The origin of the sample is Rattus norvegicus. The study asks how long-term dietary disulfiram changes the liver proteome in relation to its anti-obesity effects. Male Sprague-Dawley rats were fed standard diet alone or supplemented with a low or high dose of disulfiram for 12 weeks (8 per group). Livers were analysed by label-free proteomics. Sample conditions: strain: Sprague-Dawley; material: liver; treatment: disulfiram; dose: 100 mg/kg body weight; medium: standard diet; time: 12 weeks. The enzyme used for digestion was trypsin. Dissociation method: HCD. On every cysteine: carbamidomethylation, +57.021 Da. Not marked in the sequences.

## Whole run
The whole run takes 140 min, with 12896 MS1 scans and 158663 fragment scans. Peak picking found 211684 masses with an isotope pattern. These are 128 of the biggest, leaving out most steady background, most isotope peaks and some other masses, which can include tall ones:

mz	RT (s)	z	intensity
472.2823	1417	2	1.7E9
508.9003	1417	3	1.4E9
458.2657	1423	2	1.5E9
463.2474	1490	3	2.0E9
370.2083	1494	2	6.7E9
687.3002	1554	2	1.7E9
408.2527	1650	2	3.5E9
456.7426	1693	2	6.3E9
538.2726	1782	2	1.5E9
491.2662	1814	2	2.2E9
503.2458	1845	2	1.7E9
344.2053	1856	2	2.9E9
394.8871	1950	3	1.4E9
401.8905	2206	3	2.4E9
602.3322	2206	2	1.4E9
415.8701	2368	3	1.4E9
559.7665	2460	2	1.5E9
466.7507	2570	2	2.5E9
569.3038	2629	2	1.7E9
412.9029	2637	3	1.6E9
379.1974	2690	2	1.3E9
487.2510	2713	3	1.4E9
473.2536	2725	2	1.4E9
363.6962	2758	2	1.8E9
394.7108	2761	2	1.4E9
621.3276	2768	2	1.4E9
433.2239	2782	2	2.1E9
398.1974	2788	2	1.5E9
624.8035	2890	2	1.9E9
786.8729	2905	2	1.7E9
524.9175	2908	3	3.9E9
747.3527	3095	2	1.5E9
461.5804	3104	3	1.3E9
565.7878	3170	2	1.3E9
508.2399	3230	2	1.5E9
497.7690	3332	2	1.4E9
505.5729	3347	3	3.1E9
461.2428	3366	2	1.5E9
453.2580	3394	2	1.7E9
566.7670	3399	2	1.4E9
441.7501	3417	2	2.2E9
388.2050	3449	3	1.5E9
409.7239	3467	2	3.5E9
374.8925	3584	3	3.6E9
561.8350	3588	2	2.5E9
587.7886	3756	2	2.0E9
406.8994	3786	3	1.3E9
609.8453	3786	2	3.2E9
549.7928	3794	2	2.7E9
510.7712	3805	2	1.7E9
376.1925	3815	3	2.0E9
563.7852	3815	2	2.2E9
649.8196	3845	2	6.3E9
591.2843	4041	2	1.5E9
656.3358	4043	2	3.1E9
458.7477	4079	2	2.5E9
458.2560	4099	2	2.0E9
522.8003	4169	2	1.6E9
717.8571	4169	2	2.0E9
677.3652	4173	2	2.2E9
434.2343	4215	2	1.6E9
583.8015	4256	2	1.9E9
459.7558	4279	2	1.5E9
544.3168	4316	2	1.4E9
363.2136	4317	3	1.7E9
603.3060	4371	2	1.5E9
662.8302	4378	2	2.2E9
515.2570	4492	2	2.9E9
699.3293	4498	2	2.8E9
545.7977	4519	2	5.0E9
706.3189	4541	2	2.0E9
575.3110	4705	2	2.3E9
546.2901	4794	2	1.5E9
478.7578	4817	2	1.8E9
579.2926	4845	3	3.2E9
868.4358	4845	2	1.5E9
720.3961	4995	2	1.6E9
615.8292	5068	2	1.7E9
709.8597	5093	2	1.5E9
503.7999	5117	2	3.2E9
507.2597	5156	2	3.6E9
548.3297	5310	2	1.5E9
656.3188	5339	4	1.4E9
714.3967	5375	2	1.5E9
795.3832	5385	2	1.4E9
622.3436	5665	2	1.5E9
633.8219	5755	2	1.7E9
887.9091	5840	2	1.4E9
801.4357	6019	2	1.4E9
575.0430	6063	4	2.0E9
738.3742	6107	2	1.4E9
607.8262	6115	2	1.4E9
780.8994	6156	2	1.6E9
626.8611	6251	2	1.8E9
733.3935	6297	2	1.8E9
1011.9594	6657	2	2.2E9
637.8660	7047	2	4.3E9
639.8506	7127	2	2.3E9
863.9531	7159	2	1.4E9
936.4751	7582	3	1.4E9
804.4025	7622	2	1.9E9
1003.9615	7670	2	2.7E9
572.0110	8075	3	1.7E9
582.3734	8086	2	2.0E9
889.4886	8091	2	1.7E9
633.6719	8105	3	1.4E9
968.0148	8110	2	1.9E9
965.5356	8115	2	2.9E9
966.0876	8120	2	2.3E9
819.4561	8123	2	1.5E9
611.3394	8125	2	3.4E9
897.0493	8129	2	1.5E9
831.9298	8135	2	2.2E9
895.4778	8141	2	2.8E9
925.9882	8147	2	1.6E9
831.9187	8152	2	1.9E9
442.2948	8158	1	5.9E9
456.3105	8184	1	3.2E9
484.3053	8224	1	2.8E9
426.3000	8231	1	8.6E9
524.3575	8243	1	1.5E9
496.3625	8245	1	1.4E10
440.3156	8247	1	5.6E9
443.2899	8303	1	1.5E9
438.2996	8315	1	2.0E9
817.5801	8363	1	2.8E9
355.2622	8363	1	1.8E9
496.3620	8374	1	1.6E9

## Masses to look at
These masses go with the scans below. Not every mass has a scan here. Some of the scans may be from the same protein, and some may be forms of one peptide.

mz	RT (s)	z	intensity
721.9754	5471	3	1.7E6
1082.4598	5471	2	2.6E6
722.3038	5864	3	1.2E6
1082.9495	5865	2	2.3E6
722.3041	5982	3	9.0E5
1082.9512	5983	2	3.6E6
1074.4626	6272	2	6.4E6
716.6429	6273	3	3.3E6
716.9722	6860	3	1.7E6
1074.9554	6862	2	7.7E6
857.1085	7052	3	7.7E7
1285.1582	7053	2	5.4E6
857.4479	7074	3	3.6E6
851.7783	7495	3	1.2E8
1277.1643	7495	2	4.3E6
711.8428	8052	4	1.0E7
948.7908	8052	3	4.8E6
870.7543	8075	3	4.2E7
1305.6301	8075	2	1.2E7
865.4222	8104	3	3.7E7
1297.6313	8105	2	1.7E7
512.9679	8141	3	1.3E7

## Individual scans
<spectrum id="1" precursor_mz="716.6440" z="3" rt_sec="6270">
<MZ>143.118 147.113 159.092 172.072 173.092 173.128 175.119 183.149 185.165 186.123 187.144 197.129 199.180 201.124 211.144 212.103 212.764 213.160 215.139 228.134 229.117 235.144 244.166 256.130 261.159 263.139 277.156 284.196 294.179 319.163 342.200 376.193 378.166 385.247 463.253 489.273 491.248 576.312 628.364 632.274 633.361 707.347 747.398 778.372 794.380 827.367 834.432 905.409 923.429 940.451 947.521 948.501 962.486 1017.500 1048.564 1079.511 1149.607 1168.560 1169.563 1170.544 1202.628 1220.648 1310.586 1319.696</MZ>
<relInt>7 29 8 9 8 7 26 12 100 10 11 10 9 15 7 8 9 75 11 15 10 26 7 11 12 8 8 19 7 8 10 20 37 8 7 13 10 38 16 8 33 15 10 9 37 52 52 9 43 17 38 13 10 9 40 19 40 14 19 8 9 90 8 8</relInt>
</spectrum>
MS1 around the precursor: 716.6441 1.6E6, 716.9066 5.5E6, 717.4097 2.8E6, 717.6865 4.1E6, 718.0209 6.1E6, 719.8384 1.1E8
Proposed sequence: NGSYDIGMACGVESMSLSNR - firm, 99%
Source protein: 3-ketoacyl-CoA thiolase A, peroxisomal (Acaa1a, P21775)
Peaks accounted for: b2 172.07; y1 175.12; y3 376.19; y4 489.27; y5 576.31; b6-H2O 632.27; y6 707.35; y7 794.38; y8-H2O 905.41; y8 923.43; y10 1079.51; y12 1310.59

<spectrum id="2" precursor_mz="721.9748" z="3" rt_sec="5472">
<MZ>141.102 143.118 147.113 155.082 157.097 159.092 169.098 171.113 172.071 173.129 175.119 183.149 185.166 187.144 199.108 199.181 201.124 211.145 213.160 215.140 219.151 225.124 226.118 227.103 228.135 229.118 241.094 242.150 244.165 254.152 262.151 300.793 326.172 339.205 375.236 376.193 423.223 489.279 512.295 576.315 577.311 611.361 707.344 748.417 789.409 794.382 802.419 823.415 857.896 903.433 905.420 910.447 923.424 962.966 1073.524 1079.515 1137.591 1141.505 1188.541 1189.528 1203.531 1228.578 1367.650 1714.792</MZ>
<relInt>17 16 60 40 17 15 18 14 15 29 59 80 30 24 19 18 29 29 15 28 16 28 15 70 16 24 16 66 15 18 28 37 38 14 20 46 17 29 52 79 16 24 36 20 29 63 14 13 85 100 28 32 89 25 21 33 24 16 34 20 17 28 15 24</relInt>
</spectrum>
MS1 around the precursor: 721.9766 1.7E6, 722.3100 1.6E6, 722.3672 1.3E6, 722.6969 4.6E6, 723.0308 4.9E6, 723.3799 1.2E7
Relative to scan 1, this peptide measures about 15.99 Da heavier. Shared peaks include scan 1's y1, y3, y4, y5, y6, y7, y8 and y10.
Proposed sequence: NGSYDIGM(+15.99)ACGVESMSLSNR - good, 90%
Source protein: 3-ketoacyl-CoA thiolase A, peroxisomal (Acaa1a, P21775)
Peaks accounted for: b2 172.07; y1 175.12; b3-H2O 241.09; y3 376.19; y4 489.28; y5 576.32; y6 707.34; y7 794.38; y8-H2O 905.42; y8 923.42; y10 1079.52

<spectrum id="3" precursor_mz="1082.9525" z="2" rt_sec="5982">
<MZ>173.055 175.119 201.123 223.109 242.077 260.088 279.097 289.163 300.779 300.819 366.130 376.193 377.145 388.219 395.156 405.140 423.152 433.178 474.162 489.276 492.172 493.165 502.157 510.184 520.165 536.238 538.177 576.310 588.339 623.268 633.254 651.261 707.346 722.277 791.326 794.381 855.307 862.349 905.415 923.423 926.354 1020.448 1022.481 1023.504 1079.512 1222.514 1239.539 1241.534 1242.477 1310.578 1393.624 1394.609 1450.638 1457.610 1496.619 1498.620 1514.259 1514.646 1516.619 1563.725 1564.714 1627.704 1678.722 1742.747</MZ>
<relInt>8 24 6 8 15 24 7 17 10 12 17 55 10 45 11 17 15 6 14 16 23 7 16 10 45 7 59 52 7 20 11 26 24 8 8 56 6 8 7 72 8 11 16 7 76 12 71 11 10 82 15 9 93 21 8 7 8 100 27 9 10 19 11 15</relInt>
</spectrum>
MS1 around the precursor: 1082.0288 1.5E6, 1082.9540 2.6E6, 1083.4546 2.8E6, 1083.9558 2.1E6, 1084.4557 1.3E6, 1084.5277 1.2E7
Compared with scan 2, the neutral mass is about 0.99 Da heavier. Recurring here: that scan's y1, y3, y4, y5, y6, y7, y8 and y10. Moved by the same mass: that scan's b2 to 173.06.
Proposed sequence: N(+0.98)GSYDIGM(+15.99)ACGVESMSLSNR - firm, 99%
Source protein: 3-ketoacyl-CoA thiolase A, peroxisomal (Acaa1a, P21775)
Peaks accounted for: b2 173.06; y1 175.12; SL internal 201.12; b3-H2O 242.08; b3 260.09; YD internal 279.10; y2 289.16; SYD internal 366.13; y3 376.19; a4 395.16; b4-H2O 405.14; b4 423.15; DIGM(+15.99) internal 433.18; y4 489.28; a5 510.18; b5-H2O 520.17; b5 538.18; y5 576.31; a6 623.27; b6-H2O 633.25; b6 651.26; y6 707.35; y7 794.38; b8 855.31; y8-H2O 905.42; y8 923.42; b9 926.35; y9 1022.48; y10 1079.51; y11-NH3 1222.51; y11 1239.54; b12 1242.48; y12 1310.58; y13-CH4SO 1393.62; y14-CH4SO 1450.64; y13 1457.61; y14-H2O 1496.62; y14 1514.65; y15-CH4SO 1563.73; y15 1627.70; y16 1742.75

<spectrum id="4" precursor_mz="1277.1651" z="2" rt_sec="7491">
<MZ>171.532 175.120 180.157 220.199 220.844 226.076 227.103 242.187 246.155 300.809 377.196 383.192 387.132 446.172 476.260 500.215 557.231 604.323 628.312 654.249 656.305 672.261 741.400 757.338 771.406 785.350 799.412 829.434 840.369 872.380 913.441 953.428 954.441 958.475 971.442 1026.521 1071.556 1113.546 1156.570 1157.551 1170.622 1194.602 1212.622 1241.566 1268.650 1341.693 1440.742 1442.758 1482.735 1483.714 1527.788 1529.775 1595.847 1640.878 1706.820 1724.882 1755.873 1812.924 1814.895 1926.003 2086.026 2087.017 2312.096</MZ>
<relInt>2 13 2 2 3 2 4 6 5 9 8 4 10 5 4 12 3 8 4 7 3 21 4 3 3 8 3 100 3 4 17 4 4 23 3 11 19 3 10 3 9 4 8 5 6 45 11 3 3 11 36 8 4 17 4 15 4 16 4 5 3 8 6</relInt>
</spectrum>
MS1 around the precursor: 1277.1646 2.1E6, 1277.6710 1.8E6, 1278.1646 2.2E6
Proposed sequence: LKPECLGDISVGNVLEPGAGAVMAR - firm, 99%
Source protein: 3-ketoacyl-CoA thiolase A, peroxisomal (Acaa1a, P21775)
Peaks accounted for: y1 175.12; PE internal 227.10; b2 242.19; y2 246.16; y3 377.20; PEC internal 387.13; CLGD internal 446.17; y4 476.26; PECL internal 500.22; y6 604.32; b5 628.31; PECLGD internal 672.26; b6 741.40; y9 829.43; b8 913.44; y10 958.48; b9 1026.52; y11 1071.56; b10 1113.55; y23^2+ 1156.57; y12 1170.62; b11-H2O 1194.60; b11 1212.62; p-NH3^2+ 1268.65; y14 1341.69; y15 1440.74; b14 1482.74; y16 1527.79; b15 1595.85; y17 1640.88; b16 1724.88; y18 1755.87; y19 1812.92; y20 1926.00; y21 2086.03; y21 iso1 2087.02; y23 2312.10

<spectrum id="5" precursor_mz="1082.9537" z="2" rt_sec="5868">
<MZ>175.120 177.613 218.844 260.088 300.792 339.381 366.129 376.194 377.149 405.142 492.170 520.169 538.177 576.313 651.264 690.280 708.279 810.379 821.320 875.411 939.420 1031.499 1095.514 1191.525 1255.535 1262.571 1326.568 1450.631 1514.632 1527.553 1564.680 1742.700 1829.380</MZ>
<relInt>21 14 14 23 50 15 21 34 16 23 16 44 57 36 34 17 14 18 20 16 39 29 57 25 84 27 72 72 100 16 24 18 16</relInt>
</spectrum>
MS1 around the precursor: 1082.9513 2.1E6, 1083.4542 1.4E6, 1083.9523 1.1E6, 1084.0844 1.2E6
Same precursor as scan 3, but 2 min earlier. A modification may sit on another residue here, which would move the fragments between the two sites. Recurring here: scan 3's b3, b5, b6, y1, y3, y5 and y14.
Proposed sequence: N(+0.98)GSYDIGMACGVESM(+15.99)SLSNR - firm, 99%
Source protein: 3-ketoacyl-CoA thiolase A, peroxisomal (Acaa1a, P21775)
Peaks accounted for: y1 175.12; b3 260.09; SYD internal 366.13; y3 376.19; b4-H2O 405.14; b5-H2O 520.17; b5 538.18; y5 576.31; b6 651.26; b7-H2O 690.28; b7 708.28; y7 810.38; b8-H2O 821.32; y8 939.42; y10 1095.51; y11 1255.54; y12-CH4SO 1262.57; y12 1326.57; y14 1514.63

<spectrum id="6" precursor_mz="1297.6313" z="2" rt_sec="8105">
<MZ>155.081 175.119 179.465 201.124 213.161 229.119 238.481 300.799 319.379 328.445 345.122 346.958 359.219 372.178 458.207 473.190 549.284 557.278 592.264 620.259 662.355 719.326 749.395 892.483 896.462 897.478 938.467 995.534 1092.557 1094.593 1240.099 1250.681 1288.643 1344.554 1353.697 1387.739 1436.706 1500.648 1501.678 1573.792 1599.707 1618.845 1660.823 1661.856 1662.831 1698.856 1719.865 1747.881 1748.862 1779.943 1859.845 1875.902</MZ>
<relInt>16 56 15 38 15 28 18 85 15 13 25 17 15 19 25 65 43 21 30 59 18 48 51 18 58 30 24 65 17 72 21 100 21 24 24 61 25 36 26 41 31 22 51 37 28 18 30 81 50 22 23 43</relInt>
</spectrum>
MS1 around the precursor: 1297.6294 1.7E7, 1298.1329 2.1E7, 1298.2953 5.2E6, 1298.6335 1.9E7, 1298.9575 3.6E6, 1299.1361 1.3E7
Proposed sequence: DIEDFVQSSGEHGVVVFSLGSMVR - firm, 99%
Source protein: UDP-glucuronosyltransferase 2B15 (Ugt2b15, P36511)
Peaks accounted for: y1 175.12; a2 201.12; b2 229.12; b4 473.19; y5 549.28; b5 620.26; y6 662.36; b6 719.33; y7 749.40; y8 896.46; y18^2+ 938.47; y9 995.53; y10 1094.59; y23^2+ 1240.10; y12 1250.68; p-H2O^2+ 1288.64; b12 1344.55; y13 1387.74; b14 1500.65; y15 1573.79; b15 1599.71; y16 1660.82; y17 1747.88; y18 1875.90

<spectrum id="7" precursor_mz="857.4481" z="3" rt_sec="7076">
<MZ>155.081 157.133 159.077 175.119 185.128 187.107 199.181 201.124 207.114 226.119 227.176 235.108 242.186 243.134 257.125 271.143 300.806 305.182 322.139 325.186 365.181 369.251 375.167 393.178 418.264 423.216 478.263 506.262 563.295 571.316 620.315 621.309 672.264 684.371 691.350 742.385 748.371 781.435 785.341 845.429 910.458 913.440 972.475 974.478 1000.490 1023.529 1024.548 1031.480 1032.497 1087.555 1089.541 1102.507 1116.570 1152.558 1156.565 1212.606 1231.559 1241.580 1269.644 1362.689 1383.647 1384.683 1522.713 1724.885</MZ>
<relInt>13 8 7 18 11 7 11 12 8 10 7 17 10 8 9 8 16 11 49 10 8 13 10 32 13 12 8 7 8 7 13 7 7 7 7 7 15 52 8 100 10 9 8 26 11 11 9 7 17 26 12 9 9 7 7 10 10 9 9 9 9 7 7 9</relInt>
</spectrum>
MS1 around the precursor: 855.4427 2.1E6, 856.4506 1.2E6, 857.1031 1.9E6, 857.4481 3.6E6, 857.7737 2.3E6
Proposed sequence: LKPECLGDISVGNVLEPGAGAVM(+15.99)AR as its M+1 isotope - good, 90%; else LKPECLGDISVGN(+0.98)VLEPGAGAVM(+15.99)AR - speculative, 10%
Source protein: 3-ketoacyl-CoA thiolase A, peroxisomal (Acaa1a, P21775)
Peaks accounted for under the best match: y1 175.12; PGA internal 226.12; b2 242.19; GAGA internal 257.13; GAVM(+15.99) internal 375.17; y9^2+ 423.22; y5 563.30; y6 620.32; PECLGD internal 672.26; y8-CH4SO 684.37; y7 691.35; y8 748.37; y9 845.43; b8 913.44; y10 974.48; y11 1087.56; b11 1212.61; b12 1269.64; b16 1724.89

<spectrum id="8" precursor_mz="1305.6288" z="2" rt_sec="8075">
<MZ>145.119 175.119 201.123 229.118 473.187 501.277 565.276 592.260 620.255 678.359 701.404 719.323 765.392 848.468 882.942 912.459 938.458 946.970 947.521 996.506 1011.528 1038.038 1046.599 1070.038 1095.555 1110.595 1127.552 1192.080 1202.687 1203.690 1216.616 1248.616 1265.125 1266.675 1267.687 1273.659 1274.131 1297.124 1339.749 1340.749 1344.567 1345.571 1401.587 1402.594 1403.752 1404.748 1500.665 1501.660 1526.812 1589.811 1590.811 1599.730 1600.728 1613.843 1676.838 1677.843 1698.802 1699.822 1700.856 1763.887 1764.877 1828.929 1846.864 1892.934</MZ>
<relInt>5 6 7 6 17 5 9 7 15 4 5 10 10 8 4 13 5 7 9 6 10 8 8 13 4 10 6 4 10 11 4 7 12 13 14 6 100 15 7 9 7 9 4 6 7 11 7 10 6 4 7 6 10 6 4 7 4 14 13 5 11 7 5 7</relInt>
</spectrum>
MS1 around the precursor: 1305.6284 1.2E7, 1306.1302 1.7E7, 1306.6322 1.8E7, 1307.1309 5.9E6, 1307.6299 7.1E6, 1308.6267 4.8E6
Against scan 6, this peptide measures about 15.99 Da heavier. Shared peaks include scan 6's b2, b4, b5, b6, b12, b14, b15 and y1. Moved by the same mass: scan 6's y5 to 565.28, y6 to 678.36, y7 to 765.39, y8 to 912.46, y9 to 1011.53.
Proposed sequence: DIEDFVQSSGEHGVVVFSLGSM(+15.99)VR - firm, 99%
Source protein: UDP-glucuronosyltransferase 2B15 (Ugt2b15, P36511)
Peaks accounted for: y1 175.12; a2 201.12; b2 229.12; b4 473.19; y5-CH4SO 501.28; y5 565.28; a5 592.26; b5 620.26; y6 678.36; b6 719.32; y7 765.39; y8 912.46; y9 1011.53; y10-CH4SO 1046.60; y10 1110.60; y12-CH4SO 1202.69; y12-CH4SO iso1 1203.69; y12 1266.68; y12 iso1 1267.69; p-NH3^2+ 1297.12; y13-CH4SO 1339.75; y13-CH4SO iso1 1340.75; b12 1344.57; b12 iso1 1345.57; b13 1401.59; b13 iso1 1402.59; y13 1403.75; y13 iso1 1404.75; b14 1500.67; b14 iso1 1501.66; y15 1589.81; y15 iso1 1590.81; b15 1599.73; b15 iso1 1600.73; y16 1676.84; y16 iso1 1677.84; b16 1698.80; y17 1763.89

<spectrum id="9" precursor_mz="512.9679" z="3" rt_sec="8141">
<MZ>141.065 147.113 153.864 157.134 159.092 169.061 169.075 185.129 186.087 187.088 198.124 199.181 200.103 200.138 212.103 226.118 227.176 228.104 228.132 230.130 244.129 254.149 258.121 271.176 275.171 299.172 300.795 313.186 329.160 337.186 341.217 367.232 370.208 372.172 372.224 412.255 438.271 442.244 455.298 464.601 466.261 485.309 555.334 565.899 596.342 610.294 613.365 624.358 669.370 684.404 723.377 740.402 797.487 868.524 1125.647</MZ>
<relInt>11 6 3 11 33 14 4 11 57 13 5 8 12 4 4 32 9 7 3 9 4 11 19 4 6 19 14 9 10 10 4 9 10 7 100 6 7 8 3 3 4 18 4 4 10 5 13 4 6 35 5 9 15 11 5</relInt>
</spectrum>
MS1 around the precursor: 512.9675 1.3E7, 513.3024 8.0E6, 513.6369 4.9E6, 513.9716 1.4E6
Proposed sequence: ANIIAWALAQIPQK - firm, 99%
Source protein: UDP-glucuronosyltransferase 2B15 (Ugt2b15, P36511)
Peaks accounted for: y1 147.11; IA-CO internal 157.13; imm. W 159.09; b2-NH3 169.06; IA internal 185.13; b2 186.09; PQ-CO internal 198.12; II-CO internal 199.18; AQ internal 200.10; NI-CO internal 200.14; PQ internal 226.12; II internal 227.18; NI internal 228.13; AW-CO internal 230.13; AW internal 258.12; a3 271.18; y2 275.17; b3 299.17; LAQ internal 313.19; AWA internal 329.16; NII internal 341.22; y3 372.22; b4 412.26; IAWA internal 442.24; b5-NH3 466.26; y4 485.31; y5-NH3 596.34; y5 613.37; b6 669.37; y6 684.40; b7-NH3 723.38; b7 740.40; y7 797.49; y8 868.52; y10 1125.65

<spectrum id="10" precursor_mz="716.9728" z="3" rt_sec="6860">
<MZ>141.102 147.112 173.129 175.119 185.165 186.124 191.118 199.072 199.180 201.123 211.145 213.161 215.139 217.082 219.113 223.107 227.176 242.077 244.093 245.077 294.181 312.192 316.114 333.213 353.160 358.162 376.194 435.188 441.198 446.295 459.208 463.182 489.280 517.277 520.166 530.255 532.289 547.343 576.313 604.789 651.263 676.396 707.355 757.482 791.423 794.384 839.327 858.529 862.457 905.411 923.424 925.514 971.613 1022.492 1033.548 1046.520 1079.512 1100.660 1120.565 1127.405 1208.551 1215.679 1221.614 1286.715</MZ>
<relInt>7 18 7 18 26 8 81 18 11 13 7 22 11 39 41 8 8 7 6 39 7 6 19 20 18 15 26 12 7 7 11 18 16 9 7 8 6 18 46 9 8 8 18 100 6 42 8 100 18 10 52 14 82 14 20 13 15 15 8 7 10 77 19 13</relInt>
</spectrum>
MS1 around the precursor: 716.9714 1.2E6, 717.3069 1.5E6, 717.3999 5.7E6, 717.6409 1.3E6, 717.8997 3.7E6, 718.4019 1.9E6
Compared with scan 1, this peptide measures about 0.99 Da heavier. The peaks in common include that scan's y1, y3, y4, y5, y6, y7, y8 and y10.
Proposed sequence: N(+0.98)GSYDIGMACGVESMSLSNR - good, 95%
Source protein: 3-ketoacyl-CoA thiolase A, peroxisomal (Acaa1a, P21775)
Peaks accounted for: y1 175.12; b3-H2O 242.08; y3 376.19; y4 489.28; b5-H2O 520.17; y5 576.31; b6 651.26; y6 707.36; y7 794.38; b8 839.33; y8-H2O 905.41; y8 923.42; y9 1022.49; y10 1079.51; b11 1127.41

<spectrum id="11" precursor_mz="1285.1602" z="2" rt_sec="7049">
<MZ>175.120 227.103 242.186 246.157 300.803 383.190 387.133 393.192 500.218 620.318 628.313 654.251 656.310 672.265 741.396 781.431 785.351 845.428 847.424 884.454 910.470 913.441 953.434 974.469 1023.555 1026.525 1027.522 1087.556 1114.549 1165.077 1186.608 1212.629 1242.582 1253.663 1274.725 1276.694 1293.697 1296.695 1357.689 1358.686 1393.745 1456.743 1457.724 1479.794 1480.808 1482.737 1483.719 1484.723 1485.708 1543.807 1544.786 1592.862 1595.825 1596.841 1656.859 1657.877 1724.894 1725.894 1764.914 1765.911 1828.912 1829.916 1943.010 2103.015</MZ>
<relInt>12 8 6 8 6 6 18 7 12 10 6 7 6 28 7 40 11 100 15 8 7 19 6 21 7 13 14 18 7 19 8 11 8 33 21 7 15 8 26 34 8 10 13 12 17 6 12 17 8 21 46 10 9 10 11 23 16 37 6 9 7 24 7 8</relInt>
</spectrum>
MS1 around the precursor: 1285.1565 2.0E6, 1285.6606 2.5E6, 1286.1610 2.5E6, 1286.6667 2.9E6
Compared with scan 4, this peptide measures about 15.99 Da heavier. Recurring here: scan 4's b8, b9, b11, b14, b15, b16, y1 and y2. Moved by the same mass: scan 4's y3 to 393.19, y6 to 620.32, y9 to 845.43, y10 to 974.47, y11 to 1087.56.
Proposed sequence: LKPECLGDISVGNVLEPGAGAVM(+15.99)AR - firm, 99%
Source protein: 3-ketoacyl-CoA thiolase A, peroxisomal (Acaa1a, P21775)
Peaks accounted for: y1 175.12; b2 242.19; y2 246.16; PEC internal 387.13; y3 393.19; PECL internal 500.22; y6 620.32; b5 628.31; PECLGD internal 672.27; b6 741.40; y9-CH4SO 781.43; y9 845.43; y10-CH4SO 910.47; b8 913.44; y10 974.47; y11-CH4SO 1023.56; b9 1026.53; b9 iso1 1027.52; y11 1087.56; y12 1186.61; b11 1212.63; y14-CH4SO 1293.70; y14 1357.69; y14 iso1 1358.69; y15 1456.74; y16-CH4SO 1479.79; y16-CH4SO iso1 1480.81; b14 1482.74; y16 1543.81; b15 1595.83; b15 iso1 1596.84; y17 1656.86; b16 1724.89; y19-CH4SO 1764.91; y19-CH4SO iso1 1765.91; y19 1828.91

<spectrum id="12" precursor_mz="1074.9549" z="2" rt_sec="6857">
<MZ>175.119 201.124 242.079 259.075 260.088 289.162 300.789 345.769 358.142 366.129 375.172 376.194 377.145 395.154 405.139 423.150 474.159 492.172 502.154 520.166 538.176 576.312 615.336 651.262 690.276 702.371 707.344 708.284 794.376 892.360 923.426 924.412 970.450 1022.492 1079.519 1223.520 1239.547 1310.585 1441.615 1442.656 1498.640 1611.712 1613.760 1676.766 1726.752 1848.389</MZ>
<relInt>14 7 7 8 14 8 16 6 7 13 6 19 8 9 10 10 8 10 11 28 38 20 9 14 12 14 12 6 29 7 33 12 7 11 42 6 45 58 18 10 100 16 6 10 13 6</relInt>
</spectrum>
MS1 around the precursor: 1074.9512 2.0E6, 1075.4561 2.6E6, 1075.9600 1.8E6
Same neutral mass as scan 10, in a different charge state and at about the same time. Shared peaks include scan 10's y1, y3, y5, y6, y7, y8, y9 and y10.
Proposed sequence: N(+0.98)GSYDIGMACGVESMSLSNR - firm, 98%
Source protein: 3-ketoacyl-CoA thiolase A, peroxisomal (Acaa1a, P21775)
Peaks accounted for: y1 175.12; SL internal 201.12; b3-H2O 242.08; b3 260.09; y2 289.16; SYD internal 366.13; y3 376.19; a4 395.15; b4-H2O 405.14; b4 423.15; b5-H2O 520.17; b5 538.18; y5 576.31; b6 651.26; b7-H2O 690.28; y6 707.34; b7 708.28; y7 794.38; b9-H2O 892.36; y8 923.43; y9 1022.49; y10 1079.52; y11 1239.55; y12 1310.59; y13 1441.62; y14 1498.64; y15 1611.71; y16 1726.75

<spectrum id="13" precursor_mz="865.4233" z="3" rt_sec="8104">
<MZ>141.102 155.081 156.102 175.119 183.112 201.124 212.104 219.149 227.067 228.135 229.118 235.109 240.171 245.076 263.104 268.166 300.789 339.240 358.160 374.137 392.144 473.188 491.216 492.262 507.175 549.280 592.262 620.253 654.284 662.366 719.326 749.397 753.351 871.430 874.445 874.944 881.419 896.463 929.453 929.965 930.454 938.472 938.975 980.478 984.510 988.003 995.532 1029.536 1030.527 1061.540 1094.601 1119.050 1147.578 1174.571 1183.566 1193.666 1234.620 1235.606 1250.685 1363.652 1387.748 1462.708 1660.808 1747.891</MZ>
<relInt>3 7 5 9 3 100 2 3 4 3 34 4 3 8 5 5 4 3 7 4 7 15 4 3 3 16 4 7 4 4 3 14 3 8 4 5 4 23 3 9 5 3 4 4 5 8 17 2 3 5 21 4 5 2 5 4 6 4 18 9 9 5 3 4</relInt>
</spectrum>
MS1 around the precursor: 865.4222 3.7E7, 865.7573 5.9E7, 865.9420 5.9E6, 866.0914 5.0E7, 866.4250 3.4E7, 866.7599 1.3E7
Same neutral mass as scan 6, at another charge and at about the same time. Recurring here: that scan's y7, y8, y9, y10, y12, y13, y17 and y18^2+.
Proposed sequence: DIEDFVQSSGEHGVVVFSLGSMVR - firm, 99%
Source protein: UDP-glucuronosyltransferase 2B15 (Ugt2b15, P36511)
Peaks accounted for: y1 175.12; a2 201.12; ED-H2O internal 227.07; VQ internal 228.14; b2 229.12; FS internal 235.11; ED internal 245.08; DF internal 263.10; b3 358.16; EDF-H2O internal 374.14; EDF internal 392.14; b4 473.19; EDFV internal 491.22; y4 492.26; y5 549.28; a5 592.26; b5 620.25; y6 662.37; b6 719.33; y7 749.40; y17^2+ 874.45; y17^2+ iso1 874.94; y8 896.46; y18-NH3^2+ 929.97; y18^2+ 938.47; y18^2+ iso1 938.98; y19^2+ 988.00; y9 995.53; y20^2+ 1061.54; y10 1094.60; y21^2+ 1119.05; y22-H2O^2+ 1174.57; y22^2+ 1183.57; y11 1193.67; y12 1250.69; y13 1387.75; y17 1747.89

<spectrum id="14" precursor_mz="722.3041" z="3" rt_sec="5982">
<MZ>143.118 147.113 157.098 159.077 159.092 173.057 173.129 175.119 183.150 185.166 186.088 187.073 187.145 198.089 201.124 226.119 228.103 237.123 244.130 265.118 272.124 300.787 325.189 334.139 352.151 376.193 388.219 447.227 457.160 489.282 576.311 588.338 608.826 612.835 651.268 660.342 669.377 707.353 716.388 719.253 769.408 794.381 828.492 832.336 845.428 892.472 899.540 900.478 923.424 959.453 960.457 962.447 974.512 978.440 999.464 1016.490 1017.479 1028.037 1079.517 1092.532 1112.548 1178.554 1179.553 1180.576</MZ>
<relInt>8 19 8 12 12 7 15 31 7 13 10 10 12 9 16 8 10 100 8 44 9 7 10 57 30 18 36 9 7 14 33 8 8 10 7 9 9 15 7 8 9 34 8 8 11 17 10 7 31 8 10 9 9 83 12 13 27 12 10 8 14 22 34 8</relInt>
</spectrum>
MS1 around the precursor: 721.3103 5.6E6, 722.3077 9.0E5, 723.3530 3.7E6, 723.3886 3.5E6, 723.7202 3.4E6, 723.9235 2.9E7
The same neutral mass as scan 3, in a different charge state and at about the same time. Shared peaks include that scan's y1, y3, y4, y5, y6, y7, y8 and y10.
Proposed sequence: N(+0.98)GSYDIGM(+15.99)ACGVESMSLSNR - good, 95%
Source protein: 3-ketoacyl-CoA thiolase A, peroxisomal (Acaa1a, P21775)
Peaks accounted for: b2 173.06; y1 175.12; y3 376.19; y4 489.28; y5 576.31; b6 651.27; y6 707.35; y7 794.38; y8 923.42; y10 1079.52

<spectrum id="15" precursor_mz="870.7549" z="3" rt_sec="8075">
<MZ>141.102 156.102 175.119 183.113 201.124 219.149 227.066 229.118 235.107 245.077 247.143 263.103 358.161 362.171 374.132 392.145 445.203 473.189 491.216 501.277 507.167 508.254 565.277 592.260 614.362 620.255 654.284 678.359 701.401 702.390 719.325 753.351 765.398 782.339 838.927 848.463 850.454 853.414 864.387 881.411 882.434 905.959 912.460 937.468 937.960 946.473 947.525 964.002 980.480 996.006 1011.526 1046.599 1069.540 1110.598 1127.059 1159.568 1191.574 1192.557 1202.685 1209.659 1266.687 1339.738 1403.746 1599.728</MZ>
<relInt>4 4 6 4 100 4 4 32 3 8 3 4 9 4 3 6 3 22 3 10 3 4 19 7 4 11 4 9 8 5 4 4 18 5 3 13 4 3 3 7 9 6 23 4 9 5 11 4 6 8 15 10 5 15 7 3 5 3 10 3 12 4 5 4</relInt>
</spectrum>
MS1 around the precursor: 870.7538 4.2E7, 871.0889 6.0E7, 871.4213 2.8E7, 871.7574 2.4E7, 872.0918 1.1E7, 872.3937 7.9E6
Same neutral mass as scan 8, at another charge and at about the same time. Shared peaks include scan 8's y5, y6, y7, y8, y9, y10, y12 and y13.
Proposed sequence: DIEDFVQSSGEHGVVVFSLGSM(+15.99)VR - firm, 99%
Source protein: UDP-glucuronosyltransferase 2B15 (Ugt2b15, P36511)
Peaks accounted for: y1 175.12; a2 201.12; FV-CO internal 219.15; ED-H2O internal 227.07; b2 229.12; FS internal 235.11; ED internal 245.08; FV internal 247.14; DF internal 263.10; b3 358.16; DFV internal 362.17; EDF-H2O internal 374.13; EDF internal 392.15; b4 473.19; EDFV internal 491.22; y5-CH4SO 501.28; y4 508.25; y5 565.28; a5 592.26; y6-CH4SO 614.36; b5 620.26; y6 678.36; b6 719.33; y7 765.40; y16^2+ 838.93; y8-CH4SO 848.46; y17^2+ 882.43; y8 912.46; y18-H2O^2+ 937.47; y18-NH3^2+ 937.96; y18^2+ 946.47; y9-CH4SO 947.53; y19-CH4SO^2+ 964.00; y19^2+ 996.01; y9 1011.53; y10-CH4SO 1046.60; y20^2+ 1069.54; y10 1110.60; y21^2+ 1127.06; y22-CH4SO^2+ 1159.57; y22^2+ 1191.57; y12-CH4SO 1202.69; y11 1209.66; y12 1266.69; y13 1403.75; b15 1599.73

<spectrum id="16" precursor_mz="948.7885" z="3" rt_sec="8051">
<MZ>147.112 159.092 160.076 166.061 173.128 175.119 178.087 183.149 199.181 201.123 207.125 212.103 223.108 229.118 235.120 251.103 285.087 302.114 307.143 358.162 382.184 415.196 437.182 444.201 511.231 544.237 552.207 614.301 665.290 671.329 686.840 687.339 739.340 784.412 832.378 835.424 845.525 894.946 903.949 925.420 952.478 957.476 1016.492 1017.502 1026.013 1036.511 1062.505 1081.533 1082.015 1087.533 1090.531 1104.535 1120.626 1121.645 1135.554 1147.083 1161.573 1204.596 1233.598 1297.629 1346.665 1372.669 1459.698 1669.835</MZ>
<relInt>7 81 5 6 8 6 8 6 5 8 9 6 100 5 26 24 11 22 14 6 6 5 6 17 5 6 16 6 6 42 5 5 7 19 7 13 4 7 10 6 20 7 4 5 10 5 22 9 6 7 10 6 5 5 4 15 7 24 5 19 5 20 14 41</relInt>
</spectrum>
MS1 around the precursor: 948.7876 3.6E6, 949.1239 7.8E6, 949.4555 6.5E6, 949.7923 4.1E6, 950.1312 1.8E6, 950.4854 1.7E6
Proposed sequence: SYWDLEFPHPISPNVDYIGGLHCK - firm, 99%
Source protein: UDP-glucuronosyltransferase 2B15 (Ugt2b15, P36511)
Peaks accounted for: y1 147.11; imm. W 159.09; IS-CO internal 173.13; IS internal 201.12; PH-CO internal 207.13; PN internal 212.10; a2 223.11; DL internal 229.12; PH internal 235.12; b2 251.10; WD internal 302.11; y2 307.14; DLE internal 358.16; WDL internal 415.20; b3 437.18; y3 444.20; EFPH internal 511.23; WDLE internal 544.24; b4 552.21; y5 614.30; b5 665.29; y6 671.33; y12^2+ 686.84; y12^2+ iso1 687.34; y7 784.41; y15^2+ 835.42; y16-H2O^2+ 894.95; y16^2+ 903.95; y17^2+ 952.48; y18-NH3^2+ 1017.50; y18^2+ 1026.01; y9 1062.51; y19-H2O^2+ 1081.53; y19-NH3^2+ 1082.02; y19^2+ 1090.53; y20^2+ 1147.08; y10 1161.57; y21^2+ 1204.60; y22^2+ 1297.63; y12 1372.67; y13 1459.70; y15 1669.84

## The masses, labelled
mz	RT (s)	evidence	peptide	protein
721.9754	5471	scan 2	NGSYDIGM(+15.99)ACGVESMSLSNR	Acaa1a
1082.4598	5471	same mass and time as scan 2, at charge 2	NGSYDIGM(+15.99)ACGVESMSLSNR	Acaa1a
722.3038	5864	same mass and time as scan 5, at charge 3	N(+0.98)GSYDIGMACGVESM(+15.99)SLSNR	Acaa1a
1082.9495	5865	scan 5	N(+0.98)GSYDIGMACGVESM(+15.99)SLSNR	Acaa1a
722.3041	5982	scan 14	N(+0.98)GSYDIGM(+15.99)ACGVESMSLSNR	Acaa1a
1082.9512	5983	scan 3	N(+0.98)GSYDIGM(+15.99)ACGVESMSLSNR	Acaa1a
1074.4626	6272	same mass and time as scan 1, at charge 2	NGSYDIGMACGVESMSLSNR	Acaa1a
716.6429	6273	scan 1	NGSYDIGMACGVESMSLSNR	Acaa1a
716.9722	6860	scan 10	N(+0.98)GSYDIGMACGVESMSLSNR	Acaa1a
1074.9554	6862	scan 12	N(+0.98)GSYDIGMACGVESMSLSNR	Acaa1a
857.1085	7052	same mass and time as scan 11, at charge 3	LKPECLGDISVGNVLEPGAGAVM(+15.99)AR	Acaa1a
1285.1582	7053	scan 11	LKPECLGDISVGNVLEPGAGAVM(+15.99)AR	Acaa1a
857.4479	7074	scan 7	LKPECLGDISVGNVLEPGAGAVM(+15.99)AR as its M+1 isotope	Acaa1a
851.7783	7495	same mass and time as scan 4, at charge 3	LKPECLGDISVGNVLEPGAGAVMAR	Acaa1a
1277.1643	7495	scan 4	LKPECLGDISVGNVLEPGAGAVMAR	Acaa1a
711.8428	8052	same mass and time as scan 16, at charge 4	SYWDLEFPHPISPNVDYIGGLHCK	Ugt2b15
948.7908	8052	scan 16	SYWDLEFPHPISPNVDYIGGLHCK	Ugt2b15
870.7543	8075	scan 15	DIEDFVQSSGEHGVVVFSLGSM(+15.99)VR	Ugt2b15
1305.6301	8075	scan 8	DIEDFVQSSGEHGVVVFSLGSM(+15.99)VR	Ugt2b15
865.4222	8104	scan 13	DIEDFVQSSGEHGVVVFSLGSMVR	Ugt2b15
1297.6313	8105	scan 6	DIEDFVQSSGEHGVVVFSLGSMVR	Ugt2b15
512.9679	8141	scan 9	ANIIAWALAQIPQK	Ugt2b15

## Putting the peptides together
- Scans 1, 2, 3, 4, 5, 7, 10, 11, 12 and 14: 2 peptides of 3-ketoacyl-CoA thiolase A, peroxisomal (Acaa1a, P21775). These scans cover residues 88-112 and 149-168 of its 434 residues.
- Scans 6, 8, 9, 13, 15 and 16: 3 peptides of UDP-glucuronosyltransferase 2B15 (Ugt2b15, P36511). These scans cover residues 261-284, 292-315 and 322-335 of its 530 residues.